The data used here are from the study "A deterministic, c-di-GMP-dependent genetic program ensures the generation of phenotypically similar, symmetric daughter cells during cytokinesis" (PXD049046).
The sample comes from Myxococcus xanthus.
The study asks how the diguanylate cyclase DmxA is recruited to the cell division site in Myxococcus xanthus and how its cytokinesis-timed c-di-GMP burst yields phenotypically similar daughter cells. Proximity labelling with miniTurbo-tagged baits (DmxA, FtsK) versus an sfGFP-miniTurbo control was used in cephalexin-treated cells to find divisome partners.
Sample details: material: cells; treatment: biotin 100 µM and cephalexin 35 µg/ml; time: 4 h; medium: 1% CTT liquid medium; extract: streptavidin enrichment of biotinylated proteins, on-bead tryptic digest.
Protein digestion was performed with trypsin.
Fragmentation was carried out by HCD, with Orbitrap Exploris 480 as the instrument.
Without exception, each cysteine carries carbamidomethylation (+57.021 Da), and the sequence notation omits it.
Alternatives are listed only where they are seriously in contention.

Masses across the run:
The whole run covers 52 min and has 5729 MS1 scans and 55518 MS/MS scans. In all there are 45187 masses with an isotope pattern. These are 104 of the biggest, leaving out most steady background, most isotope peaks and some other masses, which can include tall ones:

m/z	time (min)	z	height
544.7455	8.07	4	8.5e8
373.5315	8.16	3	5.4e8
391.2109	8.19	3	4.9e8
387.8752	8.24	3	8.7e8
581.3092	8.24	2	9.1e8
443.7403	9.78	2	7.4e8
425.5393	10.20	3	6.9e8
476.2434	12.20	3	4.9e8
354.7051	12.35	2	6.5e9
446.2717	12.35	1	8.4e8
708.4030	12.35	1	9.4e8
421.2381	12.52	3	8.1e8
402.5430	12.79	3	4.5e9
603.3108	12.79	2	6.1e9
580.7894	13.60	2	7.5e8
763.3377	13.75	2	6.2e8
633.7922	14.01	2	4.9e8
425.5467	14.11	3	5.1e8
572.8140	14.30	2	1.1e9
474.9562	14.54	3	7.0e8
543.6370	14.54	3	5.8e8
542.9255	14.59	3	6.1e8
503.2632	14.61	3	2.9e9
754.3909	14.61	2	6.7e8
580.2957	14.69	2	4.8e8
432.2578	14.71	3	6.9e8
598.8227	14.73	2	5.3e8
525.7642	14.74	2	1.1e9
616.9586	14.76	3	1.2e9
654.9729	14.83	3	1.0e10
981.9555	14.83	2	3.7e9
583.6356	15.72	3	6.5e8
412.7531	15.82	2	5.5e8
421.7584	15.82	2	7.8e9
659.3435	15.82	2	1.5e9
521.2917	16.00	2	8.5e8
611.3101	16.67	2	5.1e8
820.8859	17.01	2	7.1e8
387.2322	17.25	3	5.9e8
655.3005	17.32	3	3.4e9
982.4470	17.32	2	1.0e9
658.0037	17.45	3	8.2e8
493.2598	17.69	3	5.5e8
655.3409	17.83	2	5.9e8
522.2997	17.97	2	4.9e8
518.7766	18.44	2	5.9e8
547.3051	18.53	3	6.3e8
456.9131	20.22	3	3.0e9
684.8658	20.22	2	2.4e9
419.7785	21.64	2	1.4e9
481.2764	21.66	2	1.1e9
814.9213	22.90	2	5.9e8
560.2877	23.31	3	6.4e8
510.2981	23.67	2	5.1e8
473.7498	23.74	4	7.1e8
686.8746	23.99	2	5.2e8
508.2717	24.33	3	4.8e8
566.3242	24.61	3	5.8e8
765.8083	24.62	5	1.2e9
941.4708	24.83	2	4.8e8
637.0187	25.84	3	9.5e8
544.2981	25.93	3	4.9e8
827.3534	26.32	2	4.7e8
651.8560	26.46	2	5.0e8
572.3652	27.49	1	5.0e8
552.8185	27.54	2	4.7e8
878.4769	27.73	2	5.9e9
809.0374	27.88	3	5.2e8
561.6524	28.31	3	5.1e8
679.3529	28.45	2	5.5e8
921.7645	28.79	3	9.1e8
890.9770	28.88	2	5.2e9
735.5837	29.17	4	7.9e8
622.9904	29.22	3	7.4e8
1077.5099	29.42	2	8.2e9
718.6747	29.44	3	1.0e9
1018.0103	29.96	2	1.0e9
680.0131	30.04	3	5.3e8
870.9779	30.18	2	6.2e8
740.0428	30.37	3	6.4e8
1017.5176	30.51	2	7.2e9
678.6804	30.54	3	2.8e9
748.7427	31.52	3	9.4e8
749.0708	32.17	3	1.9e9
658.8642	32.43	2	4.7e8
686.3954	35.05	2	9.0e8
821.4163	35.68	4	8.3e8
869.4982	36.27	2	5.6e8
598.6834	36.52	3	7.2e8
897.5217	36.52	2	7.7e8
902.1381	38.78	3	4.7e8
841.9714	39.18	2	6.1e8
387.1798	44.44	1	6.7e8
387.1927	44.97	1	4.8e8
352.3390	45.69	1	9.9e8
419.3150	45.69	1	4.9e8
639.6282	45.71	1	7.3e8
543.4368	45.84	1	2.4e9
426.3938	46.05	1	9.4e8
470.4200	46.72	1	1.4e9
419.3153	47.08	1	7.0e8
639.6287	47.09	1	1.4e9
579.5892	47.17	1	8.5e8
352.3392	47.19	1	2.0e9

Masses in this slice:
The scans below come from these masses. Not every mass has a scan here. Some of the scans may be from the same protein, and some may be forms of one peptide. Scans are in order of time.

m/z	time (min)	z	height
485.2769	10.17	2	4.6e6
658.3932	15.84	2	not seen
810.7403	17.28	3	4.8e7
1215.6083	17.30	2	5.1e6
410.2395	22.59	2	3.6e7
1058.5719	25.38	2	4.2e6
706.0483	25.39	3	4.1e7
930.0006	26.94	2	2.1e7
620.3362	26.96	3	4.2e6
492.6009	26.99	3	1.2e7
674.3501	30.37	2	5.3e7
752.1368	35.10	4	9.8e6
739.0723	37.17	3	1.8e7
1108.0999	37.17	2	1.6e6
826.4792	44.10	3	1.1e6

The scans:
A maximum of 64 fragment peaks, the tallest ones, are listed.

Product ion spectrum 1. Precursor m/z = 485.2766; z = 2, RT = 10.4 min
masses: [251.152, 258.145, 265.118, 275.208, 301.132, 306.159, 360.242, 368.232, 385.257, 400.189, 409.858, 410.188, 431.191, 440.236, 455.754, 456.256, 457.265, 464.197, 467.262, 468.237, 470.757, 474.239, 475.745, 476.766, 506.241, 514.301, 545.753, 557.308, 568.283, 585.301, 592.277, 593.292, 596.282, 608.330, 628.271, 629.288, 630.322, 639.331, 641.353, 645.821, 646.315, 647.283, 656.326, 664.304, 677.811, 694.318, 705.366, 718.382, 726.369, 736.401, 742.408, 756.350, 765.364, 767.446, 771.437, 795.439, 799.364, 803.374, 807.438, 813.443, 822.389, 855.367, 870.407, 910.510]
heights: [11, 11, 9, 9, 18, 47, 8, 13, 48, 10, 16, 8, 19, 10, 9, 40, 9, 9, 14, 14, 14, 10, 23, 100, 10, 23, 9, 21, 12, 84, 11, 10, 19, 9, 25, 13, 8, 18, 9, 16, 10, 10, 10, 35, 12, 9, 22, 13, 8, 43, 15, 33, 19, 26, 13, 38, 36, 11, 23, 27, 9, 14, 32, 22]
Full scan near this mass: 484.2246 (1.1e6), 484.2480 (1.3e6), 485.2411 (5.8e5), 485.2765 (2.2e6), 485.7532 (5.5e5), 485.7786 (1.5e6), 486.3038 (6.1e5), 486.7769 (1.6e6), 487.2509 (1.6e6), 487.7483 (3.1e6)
Peptide matches:
* RAVEEPLR (0.99)
Assigned peaks:
385.257 → y3
514.301 → y4
742.408 → y6
813.443 → y7
456.256 → b4
585.301 → b5
795.439 → b7
368.232 → y3-NH3
568.283 → b5-NH3
557.308 → a5
767.446 → a7
476.766 → precursor-NH3^2

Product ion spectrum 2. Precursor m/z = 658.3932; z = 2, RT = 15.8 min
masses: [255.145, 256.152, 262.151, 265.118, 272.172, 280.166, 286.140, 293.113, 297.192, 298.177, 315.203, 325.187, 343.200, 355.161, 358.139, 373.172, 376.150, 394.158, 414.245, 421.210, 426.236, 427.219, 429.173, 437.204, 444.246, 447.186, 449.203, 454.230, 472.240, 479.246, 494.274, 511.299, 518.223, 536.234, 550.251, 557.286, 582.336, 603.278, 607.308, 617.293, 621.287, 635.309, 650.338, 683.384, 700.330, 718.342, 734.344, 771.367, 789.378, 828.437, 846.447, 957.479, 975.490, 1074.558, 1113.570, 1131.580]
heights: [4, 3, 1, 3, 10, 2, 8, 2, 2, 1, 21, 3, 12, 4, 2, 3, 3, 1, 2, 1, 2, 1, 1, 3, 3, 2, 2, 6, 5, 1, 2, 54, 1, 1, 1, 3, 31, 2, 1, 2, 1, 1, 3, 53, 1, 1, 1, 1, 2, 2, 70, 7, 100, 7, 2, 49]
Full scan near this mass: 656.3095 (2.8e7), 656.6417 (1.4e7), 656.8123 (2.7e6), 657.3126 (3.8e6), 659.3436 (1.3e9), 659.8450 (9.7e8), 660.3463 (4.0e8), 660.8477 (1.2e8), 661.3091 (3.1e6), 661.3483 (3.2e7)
Peptide matches: unassigned

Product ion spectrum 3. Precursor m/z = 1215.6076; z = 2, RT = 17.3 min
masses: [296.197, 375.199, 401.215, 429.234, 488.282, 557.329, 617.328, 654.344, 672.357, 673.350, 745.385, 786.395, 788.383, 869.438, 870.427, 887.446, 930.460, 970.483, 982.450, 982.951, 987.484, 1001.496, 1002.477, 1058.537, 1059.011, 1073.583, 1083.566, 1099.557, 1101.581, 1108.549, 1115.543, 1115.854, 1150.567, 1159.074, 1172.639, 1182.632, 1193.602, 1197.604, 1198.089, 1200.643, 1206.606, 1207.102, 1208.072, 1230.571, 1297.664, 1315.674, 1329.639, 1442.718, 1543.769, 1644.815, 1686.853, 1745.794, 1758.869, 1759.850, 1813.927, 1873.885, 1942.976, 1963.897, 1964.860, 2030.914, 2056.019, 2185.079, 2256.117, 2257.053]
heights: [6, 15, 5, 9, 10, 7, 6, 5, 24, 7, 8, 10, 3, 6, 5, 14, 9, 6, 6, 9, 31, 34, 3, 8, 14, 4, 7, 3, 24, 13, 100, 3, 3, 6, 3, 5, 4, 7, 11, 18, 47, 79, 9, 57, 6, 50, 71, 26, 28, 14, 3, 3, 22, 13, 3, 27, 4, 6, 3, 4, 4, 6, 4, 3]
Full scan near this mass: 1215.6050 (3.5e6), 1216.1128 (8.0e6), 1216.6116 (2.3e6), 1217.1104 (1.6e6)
Peptide matches:
* ITVDKDNTTIVDGAGGQQEIEAR (0.99)
Assigned peaks:
375.199 → y3
488.282 → y4
617.328 → y5
745.385 → y6
930.460 → y8
987.484 → y9
1115.543 → y11
1230.571 → y12
1329.639 → y13
1442.718 → y14
1543.769 → y15
1644.815 → y16
1758.869 → y17
1873.885 → y18
1001.496 → y19^2
1059.011 → y20^2
1108.549 → y21^2
1159.074 → y22^2
429.234 → b4
557.329 → b5
672.357 → b6
786.395 → b7
887.446 → b8
1101.581 → b10
1200.643 → b11
1315.674 → b12
2056.019 → b20
2185.079 → b21
2256.117 → b22
1150.567 → y22-NH3^2
296.197 → b3-H2O
654.344 → b6-H2O
869.438 → b8-H2O
870.427 → b8-NH3
970.483 → b9-H2O
1083.566 → b10-H2O
1182.632 → b11-H2O
1297.664 → b12-H2O
1073.583 → a10
1206.606 → precursor-H2O^2
1207.102 → precursor-NH3^2

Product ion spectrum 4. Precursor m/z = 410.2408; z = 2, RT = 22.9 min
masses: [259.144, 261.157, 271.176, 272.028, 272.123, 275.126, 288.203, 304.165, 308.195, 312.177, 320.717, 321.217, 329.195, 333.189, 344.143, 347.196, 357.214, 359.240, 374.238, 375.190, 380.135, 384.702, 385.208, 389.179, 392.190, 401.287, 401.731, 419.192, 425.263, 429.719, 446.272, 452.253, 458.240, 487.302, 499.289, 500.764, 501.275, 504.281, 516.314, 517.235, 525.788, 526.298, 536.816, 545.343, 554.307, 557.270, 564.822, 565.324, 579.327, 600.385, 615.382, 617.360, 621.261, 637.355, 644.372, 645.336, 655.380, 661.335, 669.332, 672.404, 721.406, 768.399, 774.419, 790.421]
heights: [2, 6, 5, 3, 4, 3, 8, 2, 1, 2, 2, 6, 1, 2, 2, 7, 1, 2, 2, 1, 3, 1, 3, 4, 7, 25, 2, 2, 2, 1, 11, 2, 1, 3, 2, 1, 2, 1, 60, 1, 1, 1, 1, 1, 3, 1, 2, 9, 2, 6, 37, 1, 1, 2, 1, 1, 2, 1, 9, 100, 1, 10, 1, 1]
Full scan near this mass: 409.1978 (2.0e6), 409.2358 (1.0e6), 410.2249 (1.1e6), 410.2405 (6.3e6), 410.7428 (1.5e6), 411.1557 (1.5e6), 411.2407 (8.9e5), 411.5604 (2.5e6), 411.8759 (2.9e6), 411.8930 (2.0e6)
Peptide matches:
* FGVDIIR (0.99)
Assigned peaks:
288.203 → y2
401.287 → y3
516.314 → y4
615.382 → y5
308.195 → y5^2
672.404 → y6
304.165 → b3
419.192 → b4
271.176 → y2-NH3
499.289 → y4-NH3
655.380 → y6-NH3
272.123 → internal GVD
385.208 → internal GVDI

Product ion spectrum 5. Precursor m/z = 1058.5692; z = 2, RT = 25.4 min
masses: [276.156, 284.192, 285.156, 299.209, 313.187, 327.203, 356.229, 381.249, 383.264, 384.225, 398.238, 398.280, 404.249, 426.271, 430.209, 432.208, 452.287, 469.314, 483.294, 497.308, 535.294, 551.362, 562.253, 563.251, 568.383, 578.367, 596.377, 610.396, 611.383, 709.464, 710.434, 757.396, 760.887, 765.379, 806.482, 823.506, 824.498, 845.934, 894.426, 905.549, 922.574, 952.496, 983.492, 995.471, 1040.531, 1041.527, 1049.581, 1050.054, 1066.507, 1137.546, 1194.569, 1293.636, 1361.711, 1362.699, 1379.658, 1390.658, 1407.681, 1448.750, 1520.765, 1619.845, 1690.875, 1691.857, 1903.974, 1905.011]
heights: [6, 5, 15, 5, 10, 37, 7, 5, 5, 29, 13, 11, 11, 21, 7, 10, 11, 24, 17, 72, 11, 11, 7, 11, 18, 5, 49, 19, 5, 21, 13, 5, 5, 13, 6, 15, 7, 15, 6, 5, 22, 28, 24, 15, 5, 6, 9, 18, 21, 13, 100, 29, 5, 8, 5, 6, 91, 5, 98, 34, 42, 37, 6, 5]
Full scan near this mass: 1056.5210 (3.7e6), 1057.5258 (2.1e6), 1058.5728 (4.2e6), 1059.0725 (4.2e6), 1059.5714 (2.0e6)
Peptide matches:
* LVGGVAVINVGAATETEMKEK (0.99)
Assigned peaks:
276.156 → y2
404.249 → y3
535.294 → y4
765.379 → y6
894.426 → y7
995.471 → y8
1066.507 → y9
1137.546 → y10
1194.569 → y11
1293.636 → y12
1407.681 → y13
1520.765 → y14
760.887 → y14^2
1619.845 → y15
1690.875 → y16
845.934 → y16^2
1903.974 → y19
952.496 → y19^2
327.203 → b4
426.271 → b5
497.308 → b6
596.377 → b7
709.464 → b8
823.506 → b9
922.574 → b10
1390.658 → y13-NH3
578.367 → b7-H2O
806.482 → b9-NH3
905.549 → b10-NH3
299.209 → a4
398.280 → a5
469.314 → a6
568.383 → a7
1050.054 → precursor-NH3^2
285.156 → internal GGVA
313.187 → internal VGGV
383.264 → internal VAVI
384.225 → internal INVG
398.238 → internal AVIN

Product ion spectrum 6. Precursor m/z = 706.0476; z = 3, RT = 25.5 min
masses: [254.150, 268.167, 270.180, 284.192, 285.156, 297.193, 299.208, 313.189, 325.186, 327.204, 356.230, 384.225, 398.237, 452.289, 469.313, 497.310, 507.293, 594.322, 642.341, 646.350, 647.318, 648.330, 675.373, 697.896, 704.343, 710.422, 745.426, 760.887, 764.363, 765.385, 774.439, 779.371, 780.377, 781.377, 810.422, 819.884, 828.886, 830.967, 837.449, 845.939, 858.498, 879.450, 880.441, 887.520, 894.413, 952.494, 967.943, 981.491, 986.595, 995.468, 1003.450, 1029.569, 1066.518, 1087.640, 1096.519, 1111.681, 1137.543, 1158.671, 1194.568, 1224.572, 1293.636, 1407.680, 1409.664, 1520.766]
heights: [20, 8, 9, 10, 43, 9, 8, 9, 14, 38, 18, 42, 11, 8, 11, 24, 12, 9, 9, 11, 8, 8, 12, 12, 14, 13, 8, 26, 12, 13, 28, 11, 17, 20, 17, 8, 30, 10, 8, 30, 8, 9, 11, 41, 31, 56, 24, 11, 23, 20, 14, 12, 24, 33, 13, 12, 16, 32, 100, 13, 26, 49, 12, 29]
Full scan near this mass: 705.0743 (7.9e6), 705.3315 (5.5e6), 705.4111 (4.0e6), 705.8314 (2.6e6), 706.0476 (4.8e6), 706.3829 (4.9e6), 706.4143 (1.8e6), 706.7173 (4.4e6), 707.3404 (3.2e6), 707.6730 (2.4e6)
The same neutral mass as scan 5, at another charge and at about the same time. The peaks in common include that scan's y10, y11, y12, y13, y14, y14^2, y16^2 and y19^2.
Peptide matches:
* LVGGVAVINVGAATETEMKEK (0.99)
Assigned peaks:
765.385 → y6
995.468 → y8
1066.518 → y9
1137.543 → y10
1194.568 → y11
1293.636 → y12
647.318 → y12^2
1407.680 → y13
704.343 → y13^2
1520.766 → y14
760.887 → y14^2
810.422 → y15^2
845.939 → y16^2
952.494 → y19^2
270.180 → b3
327.204 → b4
497.310 → b6
299.208 → a4
469.313 → a6
285.156 → internal GGVA
313.189 → internal VGGV
384.225 → internal INVG
398.237 → internal AVIN

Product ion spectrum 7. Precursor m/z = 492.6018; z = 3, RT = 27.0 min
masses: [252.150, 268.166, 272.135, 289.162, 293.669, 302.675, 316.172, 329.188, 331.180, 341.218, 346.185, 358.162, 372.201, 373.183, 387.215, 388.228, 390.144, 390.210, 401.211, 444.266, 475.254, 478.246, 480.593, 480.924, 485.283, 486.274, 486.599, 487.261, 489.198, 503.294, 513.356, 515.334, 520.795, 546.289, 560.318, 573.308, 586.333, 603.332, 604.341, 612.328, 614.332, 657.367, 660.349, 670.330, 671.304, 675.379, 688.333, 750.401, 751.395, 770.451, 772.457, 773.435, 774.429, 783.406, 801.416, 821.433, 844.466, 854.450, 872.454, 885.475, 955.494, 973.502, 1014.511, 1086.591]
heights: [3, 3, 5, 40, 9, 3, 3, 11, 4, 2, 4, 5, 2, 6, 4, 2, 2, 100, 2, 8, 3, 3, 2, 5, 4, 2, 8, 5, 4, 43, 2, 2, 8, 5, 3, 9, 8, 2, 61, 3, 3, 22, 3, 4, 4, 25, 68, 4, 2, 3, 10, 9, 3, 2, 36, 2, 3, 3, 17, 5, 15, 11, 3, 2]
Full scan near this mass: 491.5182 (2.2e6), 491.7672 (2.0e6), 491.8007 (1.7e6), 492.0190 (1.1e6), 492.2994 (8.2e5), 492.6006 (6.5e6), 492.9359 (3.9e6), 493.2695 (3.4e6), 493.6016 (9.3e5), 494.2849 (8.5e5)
Peptide matches:
* KAMLEDIATLTGGR (0.99)
Assigned peaks:
289.162 → y3
390.210 → y4
503.294 → y5
252.150 → y5^2
604.341 → y6
302.675 → y6^2
675.379 → y7
331.180 → b3
444.266 → b4
573.308 → b5
688.333 → b6
801.416 → b7
401.211 → b7^2
872.454 → b8
973.502 → b9
1086.591 → b10
272.135 → y3-NH3
372.201 → y4-H2O
373.183 → y4-NH3
485.283 → y5-H2O
586.333 → y6-H2O
293.669 → y6-H2O^2
657.367 → y7-H2O
329.188 → y7-H2O^2
770.451 → y8-H2O
885.475 → y9-H2O
671.304 → b6-NH3
783.406 → b7-H2O
854.450 → b8-H2O
955.494 → b9-H2O
478.246 → b9-H2O^2
486.599 → precursor-H2O^3
358.162 → internal LED
489.198 → internal MLED

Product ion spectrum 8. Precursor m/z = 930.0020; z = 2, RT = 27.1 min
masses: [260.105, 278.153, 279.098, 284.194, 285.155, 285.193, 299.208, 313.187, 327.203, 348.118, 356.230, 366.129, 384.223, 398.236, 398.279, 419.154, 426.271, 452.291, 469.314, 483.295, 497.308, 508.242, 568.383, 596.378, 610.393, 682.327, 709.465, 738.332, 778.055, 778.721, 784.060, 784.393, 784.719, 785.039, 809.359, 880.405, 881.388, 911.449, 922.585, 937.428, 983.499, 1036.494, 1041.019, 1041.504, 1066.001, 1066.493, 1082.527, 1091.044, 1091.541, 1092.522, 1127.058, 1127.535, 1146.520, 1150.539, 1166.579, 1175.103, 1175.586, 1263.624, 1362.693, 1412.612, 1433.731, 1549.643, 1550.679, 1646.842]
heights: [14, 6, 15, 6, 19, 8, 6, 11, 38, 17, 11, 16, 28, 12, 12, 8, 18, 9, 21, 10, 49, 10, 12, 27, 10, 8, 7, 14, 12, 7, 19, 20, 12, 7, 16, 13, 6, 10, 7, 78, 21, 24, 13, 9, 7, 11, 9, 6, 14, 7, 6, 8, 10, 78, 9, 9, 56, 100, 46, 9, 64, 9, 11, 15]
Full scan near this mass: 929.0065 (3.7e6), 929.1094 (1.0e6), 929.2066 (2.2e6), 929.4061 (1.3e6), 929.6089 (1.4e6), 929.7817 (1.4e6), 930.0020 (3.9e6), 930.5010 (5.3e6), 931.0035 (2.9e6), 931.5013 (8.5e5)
Relative to scan 6, the neutral mass is about 257.13 Da lighter. The peaks in common include that scan's b4 and b6. Shifted by that mass: scan 6's y6 to 508.242 (y4 here), y8 to 738.332 (y6 here), y10 to 880.405 (y8 here), y11 to 937.428 (y9 here), y12 to 1036.494 (y10 here).
Peptide matches:
* LVGGVAVINVGAATETEMK (0.99)
Assigned peaks:
278.153 → y2
508.242 → y4
738.332 → y6
880.405 → y8
937.428 → y9
1036.494 → y10
1150.539 → y11
1263.624 → y12
1362.693 → y13
1433.731 → y14
1646.842 → y17
327.203 → b4
426.271 → b5
497.308 → b6
596.378 → b7
709.465 → b8
299.208 → a4
469.314 → a6
568.383 → a7
284.194 → internal AVI
285.155 → internal GGVA
313.187 → internal VGGV
384.223 → internal INVG

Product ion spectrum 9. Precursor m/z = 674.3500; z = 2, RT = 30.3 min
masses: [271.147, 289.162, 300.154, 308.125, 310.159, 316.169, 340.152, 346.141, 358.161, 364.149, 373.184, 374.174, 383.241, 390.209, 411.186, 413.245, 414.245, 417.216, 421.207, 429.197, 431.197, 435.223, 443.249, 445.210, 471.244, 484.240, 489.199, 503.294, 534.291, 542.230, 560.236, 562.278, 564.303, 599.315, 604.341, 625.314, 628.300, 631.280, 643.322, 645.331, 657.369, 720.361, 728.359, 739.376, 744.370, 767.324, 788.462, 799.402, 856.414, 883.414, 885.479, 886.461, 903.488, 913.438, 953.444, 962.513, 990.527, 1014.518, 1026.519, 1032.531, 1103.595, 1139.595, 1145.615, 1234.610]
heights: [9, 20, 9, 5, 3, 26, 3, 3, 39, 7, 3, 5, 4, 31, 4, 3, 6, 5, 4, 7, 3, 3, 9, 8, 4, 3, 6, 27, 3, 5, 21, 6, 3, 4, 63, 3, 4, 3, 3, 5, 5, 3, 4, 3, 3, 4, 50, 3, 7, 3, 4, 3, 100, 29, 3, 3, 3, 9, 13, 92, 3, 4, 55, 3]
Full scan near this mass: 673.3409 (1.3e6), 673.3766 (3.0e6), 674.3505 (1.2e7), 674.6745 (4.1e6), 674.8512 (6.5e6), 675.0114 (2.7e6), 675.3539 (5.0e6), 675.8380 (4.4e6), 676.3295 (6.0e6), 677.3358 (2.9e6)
Relative to scan 7, this peptide measures about 128.10 Da lighter. Recurring here: scan 7's y3, y4, y5 and y6. Shifted by that mass: scan 7's b4 to 316.169 (b3 here), b5 to 445.210 (b4 here), b6 to 560.236 (b5 here).
Peptide matches:
* AMLEDIATLTGGR (0.99)
Assigned peaks:
289.162 → y3
390.209 → y4
503.294 → y5
604.341 → y6
788.462 → y8
903.488 → y9
1032.531 → y10
1145.615 → y11
316.169 → b3
445.210 → b4
560.236 → b5
373.184 → y4-NH3
657.369 → y7-H2O
885.479 → y9-H2O
886.461 → y9-NH3
1014.518 → y10-H2O
564.303 → y11-H2O^2
542.230 → b5-H2O
417.216 → a4
300.154 → internal DIA
340.152 → internal LED-H2O
358.161 → internal LED
374.174 → internal MLE
429.197 → internal EDIA
471.244 → internal LEDI
489.199 → internal MLED

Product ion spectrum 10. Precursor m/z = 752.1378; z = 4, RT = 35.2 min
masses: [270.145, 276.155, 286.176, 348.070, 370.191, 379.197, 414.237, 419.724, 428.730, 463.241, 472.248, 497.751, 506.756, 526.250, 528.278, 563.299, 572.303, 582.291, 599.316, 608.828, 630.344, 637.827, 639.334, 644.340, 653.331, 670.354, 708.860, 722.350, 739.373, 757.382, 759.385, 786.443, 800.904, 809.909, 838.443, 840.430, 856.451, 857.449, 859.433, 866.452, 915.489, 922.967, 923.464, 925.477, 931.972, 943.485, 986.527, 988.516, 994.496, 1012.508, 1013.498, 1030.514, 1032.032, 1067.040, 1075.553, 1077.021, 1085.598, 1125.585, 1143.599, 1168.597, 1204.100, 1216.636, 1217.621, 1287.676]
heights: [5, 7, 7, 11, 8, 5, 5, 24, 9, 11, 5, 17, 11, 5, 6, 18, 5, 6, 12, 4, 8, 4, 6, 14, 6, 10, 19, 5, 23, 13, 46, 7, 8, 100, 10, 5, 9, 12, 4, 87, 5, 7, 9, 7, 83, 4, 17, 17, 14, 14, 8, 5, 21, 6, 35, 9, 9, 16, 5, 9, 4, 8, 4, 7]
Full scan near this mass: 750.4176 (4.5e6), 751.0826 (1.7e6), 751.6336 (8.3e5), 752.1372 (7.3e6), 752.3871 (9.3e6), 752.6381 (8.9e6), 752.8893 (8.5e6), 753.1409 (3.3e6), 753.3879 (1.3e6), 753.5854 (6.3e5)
Peptide matches:
* TALQNAASVSSLMLTTEAMVAERPKEEK (0.99)
Assigned peaks:
276.155 → y2
630.344 → y5
786.443 → y6
915.489 → y7
986.527 → y8
1085.598 → y9
1216.636 → y10
608.828 → y10^2
1287.676 → y11
644.340 → y11^2
708.860 → y12^2
759.385 → y13^2
809.909 → y14^2
866.452 → y15^2
931.972 → y16^2
988.516 → y17^2
1032.032 → y18^2
1075.553 → y19^2
1168.597 → y21^2
1204.100 → y22^2
286.176 → b3
414.237 → b4
528.278 → b5
599.316 → b6
670.354 → b7
757.382 → b8
856.451 → b9
943.485 → b10
1030.514 → b11
1143.599 → b12
800.904 → y14-H2O^2
857.449 → y15-H2O^2
922.967 → y16-H2O^2
923.464 → y16-NH3^2
1067.040 → y19-NH3^2
582.291 → b6-NH3
653.331 → b7-NH3
739.373 → b8-H2O
838.443 → b9-H2O
925.477 → b10-H2O
1012.508 → b11-H2O
1013.498 → b11-NH3
1125.585 → b12-H2O

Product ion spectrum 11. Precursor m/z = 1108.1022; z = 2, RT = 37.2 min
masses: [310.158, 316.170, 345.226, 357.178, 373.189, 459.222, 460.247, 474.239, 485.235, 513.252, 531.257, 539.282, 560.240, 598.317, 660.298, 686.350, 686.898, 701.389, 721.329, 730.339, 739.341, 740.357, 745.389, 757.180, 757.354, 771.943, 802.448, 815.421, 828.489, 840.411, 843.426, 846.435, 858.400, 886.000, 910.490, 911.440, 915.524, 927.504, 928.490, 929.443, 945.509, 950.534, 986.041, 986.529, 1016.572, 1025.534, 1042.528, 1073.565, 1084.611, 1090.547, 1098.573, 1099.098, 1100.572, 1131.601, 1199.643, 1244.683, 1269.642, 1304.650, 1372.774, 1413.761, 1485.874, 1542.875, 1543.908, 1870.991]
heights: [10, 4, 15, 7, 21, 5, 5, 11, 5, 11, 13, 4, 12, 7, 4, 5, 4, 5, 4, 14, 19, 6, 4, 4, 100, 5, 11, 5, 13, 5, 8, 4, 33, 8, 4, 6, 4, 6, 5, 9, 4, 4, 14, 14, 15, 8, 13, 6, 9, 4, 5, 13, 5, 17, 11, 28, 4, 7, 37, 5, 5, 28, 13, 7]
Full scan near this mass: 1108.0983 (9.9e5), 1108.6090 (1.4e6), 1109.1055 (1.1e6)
Peptide matches:
* MIAEDLGIKLDTITLQDLGR (0.99)
Assigned peaks:
345.226 → y3
460.247 → y4
701.389 → y6
802.448 → y7
915.524 → y8
1016.572 → y9
1131.601 → y10
1244.683 → y11
1372.774 → y12
686.898 → y12^2
1485.874 → y13
1542.875 → y14
771.943 → y14^2
828.489 → y15^2
886.000 → y16^2
950.534 → y17^2
986.041 → y18^2
316.170 → b3
560.240 → b5
730.339 → b7
843.426 → b8
1084.611 → b10
1199.643 → b11
1413.761 → b13
1870.991 → b17
1099.098 → precursor-H2O^2
357.178 → internal LQD

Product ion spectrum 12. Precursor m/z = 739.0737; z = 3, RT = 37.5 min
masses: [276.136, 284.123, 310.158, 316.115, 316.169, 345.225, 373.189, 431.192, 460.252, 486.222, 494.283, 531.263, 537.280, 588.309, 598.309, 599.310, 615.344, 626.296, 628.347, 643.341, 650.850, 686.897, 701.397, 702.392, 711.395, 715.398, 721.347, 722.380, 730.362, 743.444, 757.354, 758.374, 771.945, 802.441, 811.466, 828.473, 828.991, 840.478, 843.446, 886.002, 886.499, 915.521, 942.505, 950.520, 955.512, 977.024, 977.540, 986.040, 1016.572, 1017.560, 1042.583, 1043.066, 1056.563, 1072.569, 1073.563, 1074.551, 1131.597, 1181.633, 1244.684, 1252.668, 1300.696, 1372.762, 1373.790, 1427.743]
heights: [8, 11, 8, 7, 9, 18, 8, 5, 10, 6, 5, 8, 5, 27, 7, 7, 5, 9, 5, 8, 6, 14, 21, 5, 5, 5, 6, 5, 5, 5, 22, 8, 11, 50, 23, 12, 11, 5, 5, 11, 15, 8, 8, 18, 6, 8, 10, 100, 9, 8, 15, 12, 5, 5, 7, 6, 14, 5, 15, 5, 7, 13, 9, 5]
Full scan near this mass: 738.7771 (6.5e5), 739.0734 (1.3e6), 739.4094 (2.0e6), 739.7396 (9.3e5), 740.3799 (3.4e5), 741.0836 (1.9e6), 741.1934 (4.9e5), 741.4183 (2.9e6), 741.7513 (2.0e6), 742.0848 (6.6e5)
Same neutral mass as scan 11, at another charge and at about the same time. The peaks in common include that scan's y10, y11, y12, y12^2, y14^2, y16^2, y17^2 and y18^2.
Peptide matches:
* MIAEDLGIKLDTITLQDLGR (0.99)
Assigned peaks:
345.225 → y3
460.252 → y4
588.309 → y5
701.397 → y6
802.441 → y7
915.521 → y8
1016.572 → y9
1131.597 → y10
1244.684 → y11
1372.762 → y12
686.897 → y12^2
743.444 → y13^2
771.945 → y14^2
886.002 → y16^2
950.520 → y17^2
986.040 → y18^2
1042.583 → y19^2
316.169 → b3
1300.696 → b12
650.850 → b12^2
977.024 → y18-H2O^2
977.540 → y18-NH3^2
1181.633 → b11-H2O
316.115 → internal AED
886.499 → y16^2 isotope

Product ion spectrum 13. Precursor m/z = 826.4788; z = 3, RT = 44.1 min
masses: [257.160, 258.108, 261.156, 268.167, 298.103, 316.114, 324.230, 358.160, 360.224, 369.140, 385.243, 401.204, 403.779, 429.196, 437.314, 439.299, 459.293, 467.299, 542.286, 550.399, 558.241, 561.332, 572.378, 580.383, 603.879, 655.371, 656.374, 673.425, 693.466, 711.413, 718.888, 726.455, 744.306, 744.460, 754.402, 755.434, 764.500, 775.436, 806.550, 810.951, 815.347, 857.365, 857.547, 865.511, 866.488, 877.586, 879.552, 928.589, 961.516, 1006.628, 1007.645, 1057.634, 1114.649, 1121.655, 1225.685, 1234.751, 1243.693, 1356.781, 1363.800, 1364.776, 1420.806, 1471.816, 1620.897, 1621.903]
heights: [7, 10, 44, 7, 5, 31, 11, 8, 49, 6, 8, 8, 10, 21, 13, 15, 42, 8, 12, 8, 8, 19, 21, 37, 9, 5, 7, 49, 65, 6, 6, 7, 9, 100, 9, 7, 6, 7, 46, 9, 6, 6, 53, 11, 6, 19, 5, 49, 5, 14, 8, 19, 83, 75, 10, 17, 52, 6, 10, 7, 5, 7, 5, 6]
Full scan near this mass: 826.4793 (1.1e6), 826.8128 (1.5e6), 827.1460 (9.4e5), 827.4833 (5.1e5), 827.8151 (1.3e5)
Peptide matches:
* AGKPLLIIAEDIEGEALATLVVNK (0.99)
Assigned peaks:
261.156 → y2
360.224 → y3
459.293 → y4
572.378 → y5
673.425 → y6
744.460 → y7
857.547 → y8
928.589 → y9
1057.634 → y10
1114.649 → y11
1243.693 → y12
1356.781 → y13
1471.816 → y14
257.160 → b3
467.299 → b5
580.383 → b6
693.466 → b7
806.550 → b8
403.779 → b8^2
877.586 → b9
439.299 → b9^2
1006.628 → b10
1121.655 → b11
561.332 → b11^2
1234.751 → b12
1363.800 → b13
1420.806 → b14
775.436 → b15^2
1620.897 → b16
810.951 → b16^2
726.455 → y7-H2O
1225.685 → y12-H2O
258.108 → internal GEA
298.103 → internal AED-H2O
316.114 → internal AED
324.230 → internal PLL
358.160 → internal EDI
385.243 → internal ATLV
429.196 → internal IAED
437.314 → internal PLLI
550.399 → internal PLLII
1621.903 → b16 isotope

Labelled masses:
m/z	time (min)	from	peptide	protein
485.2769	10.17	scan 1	RAVEEPLR	groEL2
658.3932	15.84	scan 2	unknown	-
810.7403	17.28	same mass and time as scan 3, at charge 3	ITVDKDNTTIVDGAGGQQEIEAR	groEL2
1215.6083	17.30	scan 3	ITVDKDNTTIVDGAGGQQEIEAR	groEL2
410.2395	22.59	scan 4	FGVDIIR	groEL2
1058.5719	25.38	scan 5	LVGGVAVINVGAATETEMKEK	groEL2 (or a close relative)
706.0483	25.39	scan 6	LVGGVAVINVGAATETEMKEK	groEL2 (or a close relative)
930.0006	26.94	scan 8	LVGGVAVINVGAATETEMK	groEL2 (or a close relative)
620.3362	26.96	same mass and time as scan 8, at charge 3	LVGGVAVINVGAATETEMK	groEL2 (or a close relative)
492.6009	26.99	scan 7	KAMLEDIATLTGGR	groEL2
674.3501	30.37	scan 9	AMLEDIATLTGGR	groEL2
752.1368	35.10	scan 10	TALQNAASVSSLMLTTEAMVAERPKEEK	groEL2
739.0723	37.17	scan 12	MIAEDLGIKLDTITLQDLGR	groEL2
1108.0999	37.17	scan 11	MIAEDLGIKLDTITLQDLGR	groEL2
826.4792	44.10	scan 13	AGKPLLIIAEDIEGEALATLVVNK	groEL2

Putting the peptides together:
- Scans 1, 3, 4, 5, 6, 7, 8, 9, 10, 11, 12 and 13: 10 peptides of Chaperonin GroEL 2 (groEL2, Q1D2S1). These scans cover residues 242-265, 285-318, 322-344, 371-391, 436-450 and 500-527 of its 549 residues. 2 of the peptides could also come from a close relative.